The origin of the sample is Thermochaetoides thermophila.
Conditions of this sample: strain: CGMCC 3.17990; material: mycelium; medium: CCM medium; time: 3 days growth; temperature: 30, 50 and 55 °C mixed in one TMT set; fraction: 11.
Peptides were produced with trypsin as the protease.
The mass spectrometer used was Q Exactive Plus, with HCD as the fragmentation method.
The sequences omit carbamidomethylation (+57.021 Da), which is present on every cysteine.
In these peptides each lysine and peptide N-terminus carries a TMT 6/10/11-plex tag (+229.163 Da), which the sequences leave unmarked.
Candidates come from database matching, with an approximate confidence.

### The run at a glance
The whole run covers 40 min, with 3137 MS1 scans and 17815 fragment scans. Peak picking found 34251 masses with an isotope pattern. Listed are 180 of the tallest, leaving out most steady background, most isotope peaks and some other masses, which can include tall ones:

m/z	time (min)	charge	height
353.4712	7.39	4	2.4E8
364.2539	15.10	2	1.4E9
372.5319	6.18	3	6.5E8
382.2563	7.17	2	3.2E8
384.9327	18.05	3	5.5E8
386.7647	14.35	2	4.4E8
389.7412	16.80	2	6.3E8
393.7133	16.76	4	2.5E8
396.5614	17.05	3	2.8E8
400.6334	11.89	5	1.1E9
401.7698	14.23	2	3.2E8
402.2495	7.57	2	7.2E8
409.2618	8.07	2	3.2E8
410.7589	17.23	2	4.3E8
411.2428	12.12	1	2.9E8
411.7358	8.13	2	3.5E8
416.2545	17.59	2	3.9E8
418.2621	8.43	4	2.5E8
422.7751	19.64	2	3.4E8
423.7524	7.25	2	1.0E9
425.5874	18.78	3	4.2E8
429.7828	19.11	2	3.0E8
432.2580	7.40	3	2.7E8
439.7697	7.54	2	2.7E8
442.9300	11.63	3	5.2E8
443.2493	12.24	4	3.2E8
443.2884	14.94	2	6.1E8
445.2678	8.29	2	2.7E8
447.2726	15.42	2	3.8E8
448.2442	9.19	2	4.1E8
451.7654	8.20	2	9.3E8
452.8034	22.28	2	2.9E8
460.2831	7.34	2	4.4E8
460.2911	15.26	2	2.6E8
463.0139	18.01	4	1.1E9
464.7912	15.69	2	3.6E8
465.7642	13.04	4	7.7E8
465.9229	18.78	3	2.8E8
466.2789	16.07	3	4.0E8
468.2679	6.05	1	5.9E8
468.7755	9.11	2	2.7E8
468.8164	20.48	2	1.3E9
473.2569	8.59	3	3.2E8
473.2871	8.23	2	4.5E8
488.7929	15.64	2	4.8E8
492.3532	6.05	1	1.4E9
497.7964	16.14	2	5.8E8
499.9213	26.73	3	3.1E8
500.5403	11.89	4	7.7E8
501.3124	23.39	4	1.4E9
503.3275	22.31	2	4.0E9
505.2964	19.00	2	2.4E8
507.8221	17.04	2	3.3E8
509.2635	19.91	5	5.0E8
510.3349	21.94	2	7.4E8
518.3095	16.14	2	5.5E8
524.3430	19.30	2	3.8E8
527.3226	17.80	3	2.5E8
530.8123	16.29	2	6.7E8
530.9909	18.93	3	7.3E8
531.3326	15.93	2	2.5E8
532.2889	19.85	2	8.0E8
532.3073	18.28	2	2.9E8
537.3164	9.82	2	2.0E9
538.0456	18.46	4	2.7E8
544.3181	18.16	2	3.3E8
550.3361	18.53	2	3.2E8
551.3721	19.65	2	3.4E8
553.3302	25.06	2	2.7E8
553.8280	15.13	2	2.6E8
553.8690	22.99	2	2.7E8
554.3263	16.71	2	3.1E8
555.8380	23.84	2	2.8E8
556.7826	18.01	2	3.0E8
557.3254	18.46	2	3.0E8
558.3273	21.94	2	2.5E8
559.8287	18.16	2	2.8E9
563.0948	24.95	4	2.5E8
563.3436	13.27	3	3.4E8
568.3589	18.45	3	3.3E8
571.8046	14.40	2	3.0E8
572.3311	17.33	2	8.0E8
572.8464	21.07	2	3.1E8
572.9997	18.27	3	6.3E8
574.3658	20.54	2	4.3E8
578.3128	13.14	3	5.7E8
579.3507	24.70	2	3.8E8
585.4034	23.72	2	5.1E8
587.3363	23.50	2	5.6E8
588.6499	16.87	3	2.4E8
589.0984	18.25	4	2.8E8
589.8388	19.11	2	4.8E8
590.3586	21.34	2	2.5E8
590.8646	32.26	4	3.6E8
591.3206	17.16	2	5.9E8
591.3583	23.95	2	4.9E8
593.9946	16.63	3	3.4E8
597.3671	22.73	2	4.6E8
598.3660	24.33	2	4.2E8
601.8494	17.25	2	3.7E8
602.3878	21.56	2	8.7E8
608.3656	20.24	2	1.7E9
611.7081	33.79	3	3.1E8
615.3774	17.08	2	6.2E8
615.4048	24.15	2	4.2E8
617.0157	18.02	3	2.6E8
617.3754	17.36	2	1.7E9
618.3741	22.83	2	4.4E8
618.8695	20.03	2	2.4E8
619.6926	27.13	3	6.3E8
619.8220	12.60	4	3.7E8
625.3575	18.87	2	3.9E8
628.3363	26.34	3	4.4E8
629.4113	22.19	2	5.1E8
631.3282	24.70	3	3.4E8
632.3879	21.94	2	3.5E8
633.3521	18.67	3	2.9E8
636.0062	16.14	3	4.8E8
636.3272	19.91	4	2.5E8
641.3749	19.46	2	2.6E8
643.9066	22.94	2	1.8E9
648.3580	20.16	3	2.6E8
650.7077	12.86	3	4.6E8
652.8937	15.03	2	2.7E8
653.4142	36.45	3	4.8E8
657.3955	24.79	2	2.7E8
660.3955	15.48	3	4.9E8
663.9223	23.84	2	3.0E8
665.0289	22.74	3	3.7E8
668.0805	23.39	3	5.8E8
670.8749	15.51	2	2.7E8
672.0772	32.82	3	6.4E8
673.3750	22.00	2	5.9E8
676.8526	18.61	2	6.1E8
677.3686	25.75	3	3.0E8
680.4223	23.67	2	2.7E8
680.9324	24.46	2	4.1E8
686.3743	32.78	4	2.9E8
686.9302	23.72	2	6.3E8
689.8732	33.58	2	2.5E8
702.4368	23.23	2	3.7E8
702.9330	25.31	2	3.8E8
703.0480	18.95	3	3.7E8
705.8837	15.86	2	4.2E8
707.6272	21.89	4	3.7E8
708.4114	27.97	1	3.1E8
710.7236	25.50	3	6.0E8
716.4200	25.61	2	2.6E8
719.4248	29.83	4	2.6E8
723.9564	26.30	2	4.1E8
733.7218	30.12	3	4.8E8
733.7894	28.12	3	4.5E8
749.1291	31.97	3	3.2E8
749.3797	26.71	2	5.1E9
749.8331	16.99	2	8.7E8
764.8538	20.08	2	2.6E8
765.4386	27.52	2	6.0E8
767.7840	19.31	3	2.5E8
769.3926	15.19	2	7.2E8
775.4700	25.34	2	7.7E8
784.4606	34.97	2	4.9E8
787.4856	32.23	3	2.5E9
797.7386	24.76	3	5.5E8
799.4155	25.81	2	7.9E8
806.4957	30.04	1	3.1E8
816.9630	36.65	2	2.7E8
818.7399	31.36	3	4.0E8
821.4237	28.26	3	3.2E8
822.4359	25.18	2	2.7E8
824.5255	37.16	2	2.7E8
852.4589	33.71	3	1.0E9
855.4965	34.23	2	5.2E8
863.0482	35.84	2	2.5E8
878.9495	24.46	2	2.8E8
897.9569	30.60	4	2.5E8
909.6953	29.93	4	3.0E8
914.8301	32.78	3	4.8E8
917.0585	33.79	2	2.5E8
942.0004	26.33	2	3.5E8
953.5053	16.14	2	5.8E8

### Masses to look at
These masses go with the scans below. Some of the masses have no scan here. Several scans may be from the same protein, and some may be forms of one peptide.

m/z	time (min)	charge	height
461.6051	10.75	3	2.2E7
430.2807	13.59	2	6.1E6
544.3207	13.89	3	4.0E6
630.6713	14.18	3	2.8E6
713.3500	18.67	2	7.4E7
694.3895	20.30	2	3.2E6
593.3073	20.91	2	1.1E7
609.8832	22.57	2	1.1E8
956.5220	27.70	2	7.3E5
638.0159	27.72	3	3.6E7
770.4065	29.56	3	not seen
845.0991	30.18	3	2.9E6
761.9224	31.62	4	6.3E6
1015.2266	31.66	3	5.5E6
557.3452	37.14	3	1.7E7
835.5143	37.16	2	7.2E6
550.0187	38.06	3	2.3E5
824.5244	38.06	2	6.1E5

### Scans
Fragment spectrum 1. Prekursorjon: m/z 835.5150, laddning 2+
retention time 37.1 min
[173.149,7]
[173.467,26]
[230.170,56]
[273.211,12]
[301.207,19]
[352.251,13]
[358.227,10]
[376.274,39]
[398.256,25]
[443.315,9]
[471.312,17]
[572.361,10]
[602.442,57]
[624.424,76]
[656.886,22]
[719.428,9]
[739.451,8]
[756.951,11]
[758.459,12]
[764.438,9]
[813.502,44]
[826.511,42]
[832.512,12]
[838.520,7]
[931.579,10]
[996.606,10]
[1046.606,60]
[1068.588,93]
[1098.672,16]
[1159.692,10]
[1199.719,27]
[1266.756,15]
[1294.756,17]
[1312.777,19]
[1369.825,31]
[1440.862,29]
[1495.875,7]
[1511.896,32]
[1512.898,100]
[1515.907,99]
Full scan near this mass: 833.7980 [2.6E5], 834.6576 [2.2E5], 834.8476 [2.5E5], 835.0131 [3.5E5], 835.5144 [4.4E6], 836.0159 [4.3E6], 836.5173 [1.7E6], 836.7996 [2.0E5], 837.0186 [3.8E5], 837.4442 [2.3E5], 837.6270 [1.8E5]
Fragment matches:
- tag ion, 230.170
- a1, 273.211
- b1, 301.207
- b2, 358.227
- y1, 376.274
- a3, 443.315
- b3, 471.312
- b4, 572.361
- y3, 602.442
- b5, 719.428
- y4, 739.451
- parent-H2O²⁺, 826.511
- b6, 832.512
- y5, 838.520
- b7, 931.579
- b8, 1068.588
- y7, 1098.672
- y8, 1199.719
- a10, 1266.756
- b10, 1294.756
- y10, 1369.825
Peptide: AGLTFLVDLIK and a sodium ion in place of a proton (+21.982 Da), position not fixed by the fragments
Chance of being right: 0.90
Protein: Maltose/maltodextrin-binding periplasmic protein (malE, P0AEX9, Escherichia coli)

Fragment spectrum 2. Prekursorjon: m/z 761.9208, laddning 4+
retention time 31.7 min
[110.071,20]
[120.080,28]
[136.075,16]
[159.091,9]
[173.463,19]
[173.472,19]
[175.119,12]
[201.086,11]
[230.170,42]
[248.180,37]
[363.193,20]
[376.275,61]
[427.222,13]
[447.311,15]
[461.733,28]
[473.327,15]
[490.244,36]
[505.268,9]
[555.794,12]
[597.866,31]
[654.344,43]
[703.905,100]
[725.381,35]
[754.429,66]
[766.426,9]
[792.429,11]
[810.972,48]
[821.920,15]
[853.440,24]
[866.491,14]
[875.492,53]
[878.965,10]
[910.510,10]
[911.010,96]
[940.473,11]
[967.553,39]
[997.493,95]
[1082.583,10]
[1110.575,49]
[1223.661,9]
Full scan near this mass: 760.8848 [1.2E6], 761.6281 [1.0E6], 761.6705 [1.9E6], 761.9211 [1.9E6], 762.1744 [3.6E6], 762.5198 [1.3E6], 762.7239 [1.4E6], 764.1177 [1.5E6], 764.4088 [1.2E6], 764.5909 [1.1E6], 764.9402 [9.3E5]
Fragment matches:
- immonium F, 120.080
- immonium Y, 136.075
- int AE, 201.086
- tag ion, 230.170
- y1, 376.275
- y6²⁺, 597.866
- b4, 654.344
- y8²⁺, 703.905
- b5, 725.381
- y9²⁺, 754.429
- y4, 766.426
- y10²⁺, 810.972
- b6, 853.440
- y11-H2O²⁺, 866.491
- y11²⁺, 875.492
- y12²⁺, 911.010
- b7, 940.473
- y13²⁺, 967.553
- b8, 997.493
- a9, 1082.583
- b9, 1110.575
- b10, 1223.661
Peptide: FGGYAQSGLLAEITPDKAFQDK via the M+1 peak
Chance of being right: 0.99
Protein: Maltose/maltodextrin-binding periplasmic protein (malE, P0AEX9, Escherichia coli)

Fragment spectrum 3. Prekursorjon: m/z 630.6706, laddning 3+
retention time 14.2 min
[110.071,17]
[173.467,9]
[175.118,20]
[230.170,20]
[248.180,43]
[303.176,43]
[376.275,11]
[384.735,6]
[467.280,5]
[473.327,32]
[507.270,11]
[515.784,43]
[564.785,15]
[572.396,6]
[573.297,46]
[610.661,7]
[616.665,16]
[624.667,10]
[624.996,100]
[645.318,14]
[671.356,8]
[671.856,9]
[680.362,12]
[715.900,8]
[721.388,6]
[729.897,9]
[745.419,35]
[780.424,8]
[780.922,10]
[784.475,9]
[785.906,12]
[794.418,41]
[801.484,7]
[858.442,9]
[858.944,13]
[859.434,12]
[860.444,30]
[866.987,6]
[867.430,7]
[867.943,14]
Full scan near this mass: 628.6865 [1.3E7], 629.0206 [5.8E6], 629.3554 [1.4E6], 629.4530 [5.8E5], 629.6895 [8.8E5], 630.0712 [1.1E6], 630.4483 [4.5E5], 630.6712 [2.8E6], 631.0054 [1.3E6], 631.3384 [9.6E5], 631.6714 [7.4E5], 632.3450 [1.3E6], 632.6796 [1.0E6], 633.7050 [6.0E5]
Fragment matches:
- y1, 175.118
- tag ion, 230.170
- y2, 303.176
- b4²⁺, 384.735
- b6-NH3²⁺, 507.270
- b6²⁺, 515.784
- b7-NH3²⁺, 564.785
- b7²⁺, 573.297
- parent-H2O³⁺, 624.667
- parent-NH3³⁺, 624.996
- b9-H2O²⁺, 671.356
- b9-NH3²⁺, 671.856
- b9²⁺, 680.362
- b10-NH3²⁺, 721.388
- b10²⁺, 729.897
- y6, 745.419
- b11-NH3²⁺, 785.906
- b11²⁺, 794.418
- b12²⁺, 858.442
- b12²⁺ iso1, 858.944
- y7, 860.444
Peptide: RRPEFDDLTVEQR
Chance of being right: 0.99
Protein: t-SNARE coiled-coil homology domain-containing protein (CTHT_0031490, G0S4M0, Chaetomium thermophilum)

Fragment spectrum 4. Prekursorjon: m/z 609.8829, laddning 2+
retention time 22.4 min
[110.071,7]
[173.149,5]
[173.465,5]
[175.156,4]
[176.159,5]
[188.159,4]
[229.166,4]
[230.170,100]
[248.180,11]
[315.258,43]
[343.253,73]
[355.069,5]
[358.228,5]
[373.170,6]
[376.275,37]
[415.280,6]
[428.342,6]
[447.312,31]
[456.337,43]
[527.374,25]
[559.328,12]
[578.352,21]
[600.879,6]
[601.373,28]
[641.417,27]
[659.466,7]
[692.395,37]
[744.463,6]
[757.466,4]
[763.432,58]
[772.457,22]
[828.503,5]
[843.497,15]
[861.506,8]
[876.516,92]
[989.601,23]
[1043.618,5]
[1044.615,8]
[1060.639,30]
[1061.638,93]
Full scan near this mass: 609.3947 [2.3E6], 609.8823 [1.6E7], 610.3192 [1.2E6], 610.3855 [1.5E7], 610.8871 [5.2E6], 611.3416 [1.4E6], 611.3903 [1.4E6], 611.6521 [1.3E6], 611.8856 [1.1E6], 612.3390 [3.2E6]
Fragment matches:
- tag ion, 230.170
- a1, 315.258
- b1, 343.253
- y1, 376.275
- a2, 428.342
- y2, 447.312
- b2, 456.337
- b3, 527.374
- y3, 578.352
- parent-H2O²⁺, 600.879
- parent-NH3²⁺, 601.373
- b4, 641.417
- y4, 692.395
- a5, 744.463
- y5, 763.432
- b5, 772.457
- b6, 843.497
- y6, 876.516
Peptide: ILANMAK
Chance of being right: 0.99
Protein: Mitochondrial carrier protein (CTHT_0007260, G0RYM9, Chaetomium thermophilum)

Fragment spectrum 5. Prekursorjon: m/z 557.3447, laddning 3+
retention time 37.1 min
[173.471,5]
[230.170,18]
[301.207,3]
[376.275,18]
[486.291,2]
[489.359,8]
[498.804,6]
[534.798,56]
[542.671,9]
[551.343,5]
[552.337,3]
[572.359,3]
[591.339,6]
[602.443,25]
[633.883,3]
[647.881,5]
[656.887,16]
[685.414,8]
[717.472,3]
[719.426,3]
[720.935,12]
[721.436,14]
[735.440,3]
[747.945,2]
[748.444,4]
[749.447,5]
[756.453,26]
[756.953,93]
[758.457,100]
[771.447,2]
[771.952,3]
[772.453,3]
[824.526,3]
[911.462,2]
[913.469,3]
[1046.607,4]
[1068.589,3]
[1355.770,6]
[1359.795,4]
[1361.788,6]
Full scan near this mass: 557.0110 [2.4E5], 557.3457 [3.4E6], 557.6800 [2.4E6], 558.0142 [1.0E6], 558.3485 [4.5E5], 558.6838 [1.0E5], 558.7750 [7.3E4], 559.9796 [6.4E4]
The same neutral mass as scan 1, at another charge and at about the same time. The peaks in common include that scan's b1, b4, b5, b8, y1 and y3.
Fragment matches:
- tag ion, 230.170
- b1, 301.207
- y1, 376.275
- y2, 489.359
- parent-H2O³⁺, 551.343
- b4, 572.359
- y3, 602.443
- y10²⁺, 685.414
- b5, 719.426
- y4-H2O, 721.436
- b8, 1068.589
Peptide: AGLTFLVDLIK with a sodium ion in place of a proton (+21.982 Da); the site is not settled
Chance of being right: 0.90
Protein: Maltose/maltodextrin-binding periplasmic protein (malE, P0AEX9, Escherichia coli)

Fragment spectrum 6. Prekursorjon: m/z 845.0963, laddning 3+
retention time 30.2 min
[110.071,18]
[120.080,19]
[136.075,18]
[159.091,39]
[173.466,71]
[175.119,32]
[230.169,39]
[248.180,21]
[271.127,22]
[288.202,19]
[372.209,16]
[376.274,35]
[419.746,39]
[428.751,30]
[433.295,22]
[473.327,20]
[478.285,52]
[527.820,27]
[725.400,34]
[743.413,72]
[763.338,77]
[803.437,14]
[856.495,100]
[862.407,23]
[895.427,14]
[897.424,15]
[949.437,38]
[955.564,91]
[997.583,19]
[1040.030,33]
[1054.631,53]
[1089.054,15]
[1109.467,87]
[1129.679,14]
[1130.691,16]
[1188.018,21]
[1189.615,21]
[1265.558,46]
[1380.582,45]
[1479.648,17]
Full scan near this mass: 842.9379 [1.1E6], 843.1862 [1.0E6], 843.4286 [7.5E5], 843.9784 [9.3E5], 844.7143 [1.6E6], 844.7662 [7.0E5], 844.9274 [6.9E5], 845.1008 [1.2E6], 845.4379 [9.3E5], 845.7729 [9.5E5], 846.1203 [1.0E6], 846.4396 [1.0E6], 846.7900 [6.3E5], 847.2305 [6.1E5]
Fragment matches:
- y1, 175.119
- tag ion, 230.169
- y2, 288.202
- b5-H2O, 725.400
- b5, 743.413
- y6, 763.338
- b6, 856.495
- y7, 862.407
- y8, 949.437
- b7, 955.564
- b8, 1054.631
- y9, 1109.467
- y11, 1265.558
- y12, 1380.582
- y13, 1479.648
Peptide: VSPETLVVVDGVCSVGCEEIR
Chance of being right: 0.99
Protein: alanine--glyoxylate transaminase (CTHT_0002380, G0RZB6, Chaetomium thermophilum)

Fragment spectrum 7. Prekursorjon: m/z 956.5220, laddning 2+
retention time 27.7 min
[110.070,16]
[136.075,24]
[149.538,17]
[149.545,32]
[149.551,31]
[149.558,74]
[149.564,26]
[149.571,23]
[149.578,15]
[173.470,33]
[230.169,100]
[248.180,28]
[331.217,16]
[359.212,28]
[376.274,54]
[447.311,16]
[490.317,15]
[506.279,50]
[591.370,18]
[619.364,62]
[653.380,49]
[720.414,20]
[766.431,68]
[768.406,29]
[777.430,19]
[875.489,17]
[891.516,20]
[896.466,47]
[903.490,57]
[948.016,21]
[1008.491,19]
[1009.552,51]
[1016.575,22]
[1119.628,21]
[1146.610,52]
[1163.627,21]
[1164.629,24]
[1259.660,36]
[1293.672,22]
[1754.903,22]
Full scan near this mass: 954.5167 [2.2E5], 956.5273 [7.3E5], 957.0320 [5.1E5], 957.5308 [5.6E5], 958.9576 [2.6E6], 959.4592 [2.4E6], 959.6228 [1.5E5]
Fragment matches:
- immonium H, 110.070
- immonium Y, 136.075
- tag ion, 230.169
- a1, 331.217
- b1, 359.212
- y1, 376.274
- y2, 490.317
- b2, 506.279
- a3, 591.370
- b3, 619.364
- y3, 653.380
- b4, 766.431
- y4, 768.406
- y5, 896.466
- b5, 903.490
- y6, 1009.552
- b6, 1016.575
- y7, 1146.610
- b8, 1259.660
- y8, 1293.672
Peptide: EFLFHLQDYNK
Chance of being right: 0.99
Protein: Mitochondrial carrier protein (CTHT_0007260, G0RYM9, Chaetomium thermophilum)

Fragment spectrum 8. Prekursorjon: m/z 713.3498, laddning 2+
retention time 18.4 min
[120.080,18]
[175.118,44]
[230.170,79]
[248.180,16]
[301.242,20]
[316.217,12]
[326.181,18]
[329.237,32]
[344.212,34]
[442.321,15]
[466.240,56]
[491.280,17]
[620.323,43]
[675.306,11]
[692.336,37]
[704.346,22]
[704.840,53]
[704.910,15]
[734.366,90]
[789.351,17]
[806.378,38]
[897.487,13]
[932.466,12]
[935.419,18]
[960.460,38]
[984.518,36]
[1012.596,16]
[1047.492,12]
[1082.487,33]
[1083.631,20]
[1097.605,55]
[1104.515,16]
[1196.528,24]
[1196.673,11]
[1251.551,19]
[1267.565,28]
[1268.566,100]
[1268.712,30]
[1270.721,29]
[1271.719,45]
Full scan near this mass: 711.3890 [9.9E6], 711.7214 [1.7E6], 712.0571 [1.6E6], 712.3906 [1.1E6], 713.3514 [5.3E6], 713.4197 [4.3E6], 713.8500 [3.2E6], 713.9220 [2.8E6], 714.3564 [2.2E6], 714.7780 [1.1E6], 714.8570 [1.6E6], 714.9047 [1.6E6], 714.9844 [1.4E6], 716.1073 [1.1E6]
Fragment matches:
- immonium F, 120.080
- y1, 175.118
- tag ion, 230.170
- a1, 316.217
- b1, 344.212
- y4, 466.240
- b2, 491.280
- b3, 620.323
- y6-NH3, 675.306
- y6, 692.336
- parent-H2O²⁺, 704.346
- parent-NH3²⁺, 704.840
- b4, 734.366
- y7-NH3, 789.351
- y7, 806.378
- a6, 932.466
- y8, 935.419
- b6, 960.460
- b7, 1047.492
- y9, 1082.487
- b8, 1104.515
Peptide: NFENPESGFR
Chance of being right: 0.99
Protein: Mitochondrial carrier protein (CTHT_0007260, G0RYM9, Chaetomium thermophilum)

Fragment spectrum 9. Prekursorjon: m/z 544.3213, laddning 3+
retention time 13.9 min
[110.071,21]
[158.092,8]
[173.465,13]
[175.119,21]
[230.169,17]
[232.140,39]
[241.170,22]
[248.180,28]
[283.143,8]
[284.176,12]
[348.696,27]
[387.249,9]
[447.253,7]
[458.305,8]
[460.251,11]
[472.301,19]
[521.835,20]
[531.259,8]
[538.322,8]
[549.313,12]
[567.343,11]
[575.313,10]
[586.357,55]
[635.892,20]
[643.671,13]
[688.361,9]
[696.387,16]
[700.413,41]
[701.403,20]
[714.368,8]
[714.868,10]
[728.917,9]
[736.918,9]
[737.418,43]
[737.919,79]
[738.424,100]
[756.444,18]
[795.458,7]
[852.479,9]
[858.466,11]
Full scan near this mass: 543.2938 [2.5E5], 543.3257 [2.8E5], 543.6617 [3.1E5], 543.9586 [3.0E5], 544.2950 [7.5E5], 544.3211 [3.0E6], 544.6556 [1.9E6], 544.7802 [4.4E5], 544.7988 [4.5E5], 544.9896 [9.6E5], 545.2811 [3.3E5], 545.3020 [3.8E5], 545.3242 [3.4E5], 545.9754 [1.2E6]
Fragment matches:
- y1-NH3, 158.092
- y1, 175.119
- tag ion, 230.169
- y2, 232.140
- b3²⁺, 387.249
- y4, 460.251
- b5²⁺, 472.301
- b6²⁺, 521.835
- parent-H2O³⁺, 538.322
- b7²⁺, 586.357
- b8²⁺, 635.892
- y6, 688.361
- b9²⁺, 700.413
- b10²⁺, 728.917
- y8, 858.466
Peptide: GKEGIVEVEGR
Chance of being right: 0.99
Protein: J domain-containing protein (CTHT_0060520, G0SF21, Chaetomium thermophilum)

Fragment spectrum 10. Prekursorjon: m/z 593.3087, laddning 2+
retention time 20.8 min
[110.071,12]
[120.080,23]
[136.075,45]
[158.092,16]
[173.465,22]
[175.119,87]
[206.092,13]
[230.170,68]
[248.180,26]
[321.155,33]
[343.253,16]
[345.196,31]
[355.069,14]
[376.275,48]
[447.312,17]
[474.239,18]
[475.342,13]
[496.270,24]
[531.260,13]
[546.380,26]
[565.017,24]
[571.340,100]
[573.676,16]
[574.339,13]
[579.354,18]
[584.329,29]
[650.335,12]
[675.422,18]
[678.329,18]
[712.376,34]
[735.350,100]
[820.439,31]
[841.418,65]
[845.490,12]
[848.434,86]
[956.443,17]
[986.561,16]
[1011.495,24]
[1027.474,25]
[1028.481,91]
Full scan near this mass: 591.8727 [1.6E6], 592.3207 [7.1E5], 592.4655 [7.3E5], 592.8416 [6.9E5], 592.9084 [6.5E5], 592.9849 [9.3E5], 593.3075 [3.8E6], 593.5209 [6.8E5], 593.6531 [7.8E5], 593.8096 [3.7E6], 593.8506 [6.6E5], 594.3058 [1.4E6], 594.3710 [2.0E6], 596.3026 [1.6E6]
Fragment matches:
- immonium F, 120.080
- immonium Y, 136.075
- y1-NH3, 158.092
- y1, 175.119
- tag ion, 230.170
- y2-NH3, 321.155
- b1, 345.196
- b2, 474.239
- b3, 531.260
- a4, 650.335
- b4, 678.329
- y6, 712.376
- b5, 735.350
- a6, 820.439
- y7, 841.418
- b6, 848.434
- b7, 1011.495
Peptide: DEGFGLYR
Chance of being right: 0.99
Protein: Mitochondrial carrier protein (CTHT_0007260, G0RYM9, Chaetomium thermophilum)

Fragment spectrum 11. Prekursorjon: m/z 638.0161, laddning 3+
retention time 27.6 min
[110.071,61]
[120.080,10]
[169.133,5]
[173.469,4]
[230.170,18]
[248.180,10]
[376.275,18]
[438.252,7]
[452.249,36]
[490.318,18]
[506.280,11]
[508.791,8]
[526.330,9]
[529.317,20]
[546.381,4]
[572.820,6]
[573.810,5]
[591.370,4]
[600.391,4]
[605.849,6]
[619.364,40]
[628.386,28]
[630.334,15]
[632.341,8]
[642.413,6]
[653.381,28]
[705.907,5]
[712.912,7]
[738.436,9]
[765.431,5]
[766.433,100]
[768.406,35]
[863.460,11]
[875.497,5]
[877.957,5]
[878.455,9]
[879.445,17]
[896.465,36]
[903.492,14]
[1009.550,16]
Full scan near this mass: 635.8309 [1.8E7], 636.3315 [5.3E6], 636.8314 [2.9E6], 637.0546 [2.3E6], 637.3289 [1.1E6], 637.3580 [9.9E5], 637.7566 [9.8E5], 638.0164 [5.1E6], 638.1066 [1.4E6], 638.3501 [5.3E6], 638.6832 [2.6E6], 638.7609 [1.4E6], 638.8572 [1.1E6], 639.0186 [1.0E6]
Same neutral mass as scan 7, at another charge and at about the same time. Recurring here: scan 7's b4, b5, y1, y2, y3, y4, y5 and y6.
Fragment matches:
- immonium H, 110.071
- immonium F, 120.080
- tag ion, 230.170
- y1, 376.275
- b5²⁺, 452.249
- y2, 490.318
- b2, 506.280
- b6²⁺, 508.791
- b7²⁺, 572.820
- y7²⁺, 573.810
- a3, 591.370
- b3, 619.364
- b8²⁺, 630.334
- parent-NH3³⁺, 632.341
- y3, 653.381
- a4, 738.436
- b4, 766.433
- y4, 768.406
- a5, 875.497
- y5-H2O, 878.455
- y5-NH3, 879.445
- y5, 896.465
- b5, 903.492
- y6, 1009.550
Peptide: EFLFHLQDYNK
Chance of being right: 0.99
Protein: Mitochondrial carrier protein (CTHT_0007260, G0RYM9, Chaetomium thermophilum)

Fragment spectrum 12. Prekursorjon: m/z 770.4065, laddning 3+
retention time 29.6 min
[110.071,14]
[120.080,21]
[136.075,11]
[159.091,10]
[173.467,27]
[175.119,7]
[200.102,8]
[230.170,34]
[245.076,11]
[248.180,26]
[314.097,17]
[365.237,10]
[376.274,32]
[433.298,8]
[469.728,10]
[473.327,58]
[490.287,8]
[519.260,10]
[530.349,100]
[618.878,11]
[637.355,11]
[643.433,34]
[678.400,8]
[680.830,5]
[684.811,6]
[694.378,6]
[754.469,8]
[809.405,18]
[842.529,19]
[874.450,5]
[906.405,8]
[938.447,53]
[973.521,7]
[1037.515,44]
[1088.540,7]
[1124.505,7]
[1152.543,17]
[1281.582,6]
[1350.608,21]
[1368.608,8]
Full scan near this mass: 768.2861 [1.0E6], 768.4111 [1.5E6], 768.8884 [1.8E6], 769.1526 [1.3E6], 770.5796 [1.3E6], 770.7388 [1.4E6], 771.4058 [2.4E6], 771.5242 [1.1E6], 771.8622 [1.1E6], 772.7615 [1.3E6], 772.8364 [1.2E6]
Fragment matches:
- immonium F, 120.080
- int AQ, 200.102
- tag ion, 230.170
- int DE, 245.076
- y1, 376.274
- y2, 473.327
- b2, 490.287
- y3, 530.349
- b3, 637.355
- y4, 643.433
- b4, 694.378
- y5-NH3, 754.469
- b5, 809.405
- y6, 842.529
- b6-CH4SO, 874.450
- b6, 938.447
- b7-CH4SO, 973.521
- b7, 1037.515
- b8-CH4SO, 1088.540
- b8, 1152.543
- b9, 1281.582
- b10-H2O, 1350.608
- b10, 1368.608
Peptide: M(ox)LFGDEVDESVAQLGPK
Chance of being right: 0.99
Protein: Putative UPF0673 membrane protein (CTHT_0029170, G0S829, Chaetomium thermophilum)

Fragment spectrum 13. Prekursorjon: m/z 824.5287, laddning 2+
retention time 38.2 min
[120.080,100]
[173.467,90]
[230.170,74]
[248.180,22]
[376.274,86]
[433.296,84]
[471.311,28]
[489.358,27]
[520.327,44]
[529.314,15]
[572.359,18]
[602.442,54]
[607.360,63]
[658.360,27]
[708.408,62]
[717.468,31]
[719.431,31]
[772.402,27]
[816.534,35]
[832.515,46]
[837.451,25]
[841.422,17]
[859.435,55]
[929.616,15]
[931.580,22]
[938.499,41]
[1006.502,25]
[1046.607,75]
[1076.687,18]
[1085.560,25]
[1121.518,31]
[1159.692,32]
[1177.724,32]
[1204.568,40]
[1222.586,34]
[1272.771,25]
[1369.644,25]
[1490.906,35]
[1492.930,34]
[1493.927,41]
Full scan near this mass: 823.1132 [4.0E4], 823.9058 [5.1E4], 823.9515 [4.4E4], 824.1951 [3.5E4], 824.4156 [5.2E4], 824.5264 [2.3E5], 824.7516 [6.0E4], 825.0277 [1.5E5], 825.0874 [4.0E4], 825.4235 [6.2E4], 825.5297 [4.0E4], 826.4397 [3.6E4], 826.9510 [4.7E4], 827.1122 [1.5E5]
Compared with scan 5, this peptide measures about 21.97 Da lighter. The peaks in common include scan 5's b4, b5, y1, y2 and y3. Shifted by that mass: scan 5's b8 to 1046.607.
Fragment matches:
- immonium F, 120.080
- tag ion, 230.170
- y1, 376.274
- b3, 471.311
- y2, 489.358
- b4, 572.359
- y3, 602.442
- y4, 717.468
- b5, 719.431
- y5, 816.534
- b6, 832.515
- y6, 929.616
- b7, 931.580
- b8, 1046.607
- y7, 1076.687
- b9, 1159.692
- y8, 1177.724
- b10, 1272.771
Peptide: AGLTFLVDLIK
Chance of being right: 0.90
Protein: Maltose/maltodextrin-binding periplasmic protein (malE, P0AEX9, Escherichia coli)

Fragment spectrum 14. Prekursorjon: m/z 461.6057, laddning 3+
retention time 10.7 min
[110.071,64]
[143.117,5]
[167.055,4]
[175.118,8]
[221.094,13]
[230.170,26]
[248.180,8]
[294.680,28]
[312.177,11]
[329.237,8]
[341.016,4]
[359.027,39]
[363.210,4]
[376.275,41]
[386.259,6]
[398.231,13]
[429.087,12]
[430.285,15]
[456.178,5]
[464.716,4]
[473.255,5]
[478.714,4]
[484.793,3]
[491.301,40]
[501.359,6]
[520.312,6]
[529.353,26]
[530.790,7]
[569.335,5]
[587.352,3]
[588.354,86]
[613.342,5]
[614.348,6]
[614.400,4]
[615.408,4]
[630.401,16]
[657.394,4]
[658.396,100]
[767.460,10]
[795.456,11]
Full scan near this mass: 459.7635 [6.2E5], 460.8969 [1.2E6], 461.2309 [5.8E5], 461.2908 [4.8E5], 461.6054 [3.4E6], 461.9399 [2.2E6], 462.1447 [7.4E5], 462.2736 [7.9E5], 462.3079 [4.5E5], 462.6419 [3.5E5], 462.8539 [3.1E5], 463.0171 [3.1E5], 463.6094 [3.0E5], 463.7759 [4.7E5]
Fragment matches:
- immonium H, 110.071
- tag ion, 230.170
- y3²⁺, 294.680
- b1, 329.237
- y4²⁺, 363.210
- y1, 376.275
- b5²⁺, 398.231
- b2, 430.285
- y2, 491.301
- a3, 501.359
- b3, 529.353
- y3, 588.354
- a4, 630.401
- b4, 658.396
- a5, 767.460
- b5, 795.456
Peptide: VTVEHPDK
Chance of being right: 0.99
Protein: Maltose/maltodextrin-binding periplasmic protein (malE, P0AEX9, Escherichia coli)

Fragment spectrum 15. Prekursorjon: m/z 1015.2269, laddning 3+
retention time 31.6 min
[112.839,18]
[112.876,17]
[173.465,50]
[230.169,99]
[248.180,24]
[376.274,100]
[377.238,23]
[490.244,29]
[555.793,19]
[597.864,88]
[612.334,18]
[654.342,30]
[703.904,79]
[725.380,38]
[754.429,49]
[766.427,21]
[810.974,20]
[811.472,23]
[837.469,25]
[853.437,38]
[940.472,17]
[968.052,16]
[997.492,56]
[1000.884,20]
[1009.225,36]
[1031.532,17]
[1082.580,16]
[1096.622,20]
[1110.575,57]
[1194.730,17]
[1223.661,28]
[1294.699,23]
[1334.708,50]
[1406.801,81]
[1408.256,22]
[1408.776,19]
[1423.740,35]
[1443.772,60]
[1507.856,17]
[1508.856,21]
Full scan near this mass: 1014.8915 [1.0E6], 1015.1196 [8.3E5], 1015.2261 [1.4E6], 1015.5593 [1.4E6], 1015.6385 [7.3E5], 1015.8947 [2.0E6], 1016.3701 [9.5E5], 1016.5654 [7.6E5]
Fragment matches:
- tag ion, 230.169
- y1, 376.274
- b1, 377.238
- y6²⁺, 597.864
- b4, 654.342
- y8²⁺, 703.904
- b5, 725.380
- y9²⁺, 754.429
- y4, 766.427
- y10²⁺, 810.974
- y10²⁺ iso1, 811.472
- y5, 837.469
- b6, 853.437
- b7, 940.472
- b8, 997.492
- parent-H2O³⁺, 1009.225
- a9, 1082.580
- b9, 1110.575
- y6, 1194.730
- b10, 1223.661
- b11, 1294.699
- b21²⁺, 1334.708
- y8, 1406.801
- b12, 1423.740
- y9, 1507.856
- y9 iso1, 1508.856
Peptide: FGGYAQSGLLAEITPDKAFQDK
Chance of being right: 0.99
Protein: Maltose/maltodextrin-binding periplasmic protein (malE, P0AEX9, Escherichia coli)

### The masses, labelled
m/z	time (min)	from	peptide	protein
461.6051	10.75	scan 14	VTVEHPDK	malE
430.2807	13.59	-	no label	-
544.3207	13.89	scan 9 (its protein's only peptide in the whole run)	GKEGIVEVEGR	J domain-containing protein (G0SF21) (rests on one peptide)
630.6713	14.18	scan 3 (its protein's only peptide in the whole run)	RRPEFDDLTVEQR	t-SNARE coiled-coil homology domain-containing protein (G0S4M0) (rests on one peptide)
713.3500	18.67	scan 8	NFENPESGFR	Mitochondrial carrier protein (G0RYM9)
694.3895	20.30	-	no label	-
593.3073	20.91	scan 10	DEGFGLYR	Mitochondrial carrier protein (G0RYM9)
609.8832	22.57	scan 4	ILANMAK	Mitochondrial carrier protein (G0RYM9)
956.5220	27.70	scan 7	EFLFHLQDYNK	Mitochondrial carrier protein (G0RYM9)
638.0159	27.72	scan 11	EFLFHLQDYNK	Mitochondrial carrier protein (G0RYM9)
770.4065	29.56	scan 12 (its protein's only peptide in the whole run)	M(ox)LFGDEVDESVAQLGPK	Putative UPF0673 membrane protein (G0S829) (rests on one peptide)
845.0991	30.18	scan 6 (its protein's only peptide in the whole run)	VSPETLVVVDGVCSVGCEEIR	alanine--glyoxylate transaminase (G0RZB6) (rests on one peptide)
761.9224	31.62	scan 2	FGGYAQSGLLAEITPDKAFQDK via the M+1 peak	malE
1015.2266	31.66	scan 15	FGGYAQSGLLAEITPDKAFQDK	malE
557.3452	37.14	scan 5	AGLTFLVDLIK, carrying a sodium ion in place of a proton (+21.982 Da) at an undetermined site	malE
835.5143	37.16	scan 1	AGLTFLVDLIK, carrying a sodium ion in place of a proton (+21.982 Da) at an undetermined site	malE
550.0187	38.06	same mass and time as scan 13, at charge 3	AGLTFLVDLIK	malE
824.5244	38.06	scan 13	AGLTFLVDLIK	malE

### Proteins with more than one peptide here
- Scans 1, 2, 5, 13, 14 and 15: 3 peptides of Maltose/maltodextrin-binding periplasmic protein (malE, P0AEX9, Escherichia coli). These scans cover residues 61-68, 93-114 and 216-226 of its 396 residues.
- Scans 4, 7, 8, 10 and 11: 4 peptides of Mitochondrial carrier protein (CTHT_0007260, G0RYM9, Chaetomium thermophilum). These scans cover residues 170-177, 202-212 and 247-263 of its 305 residues.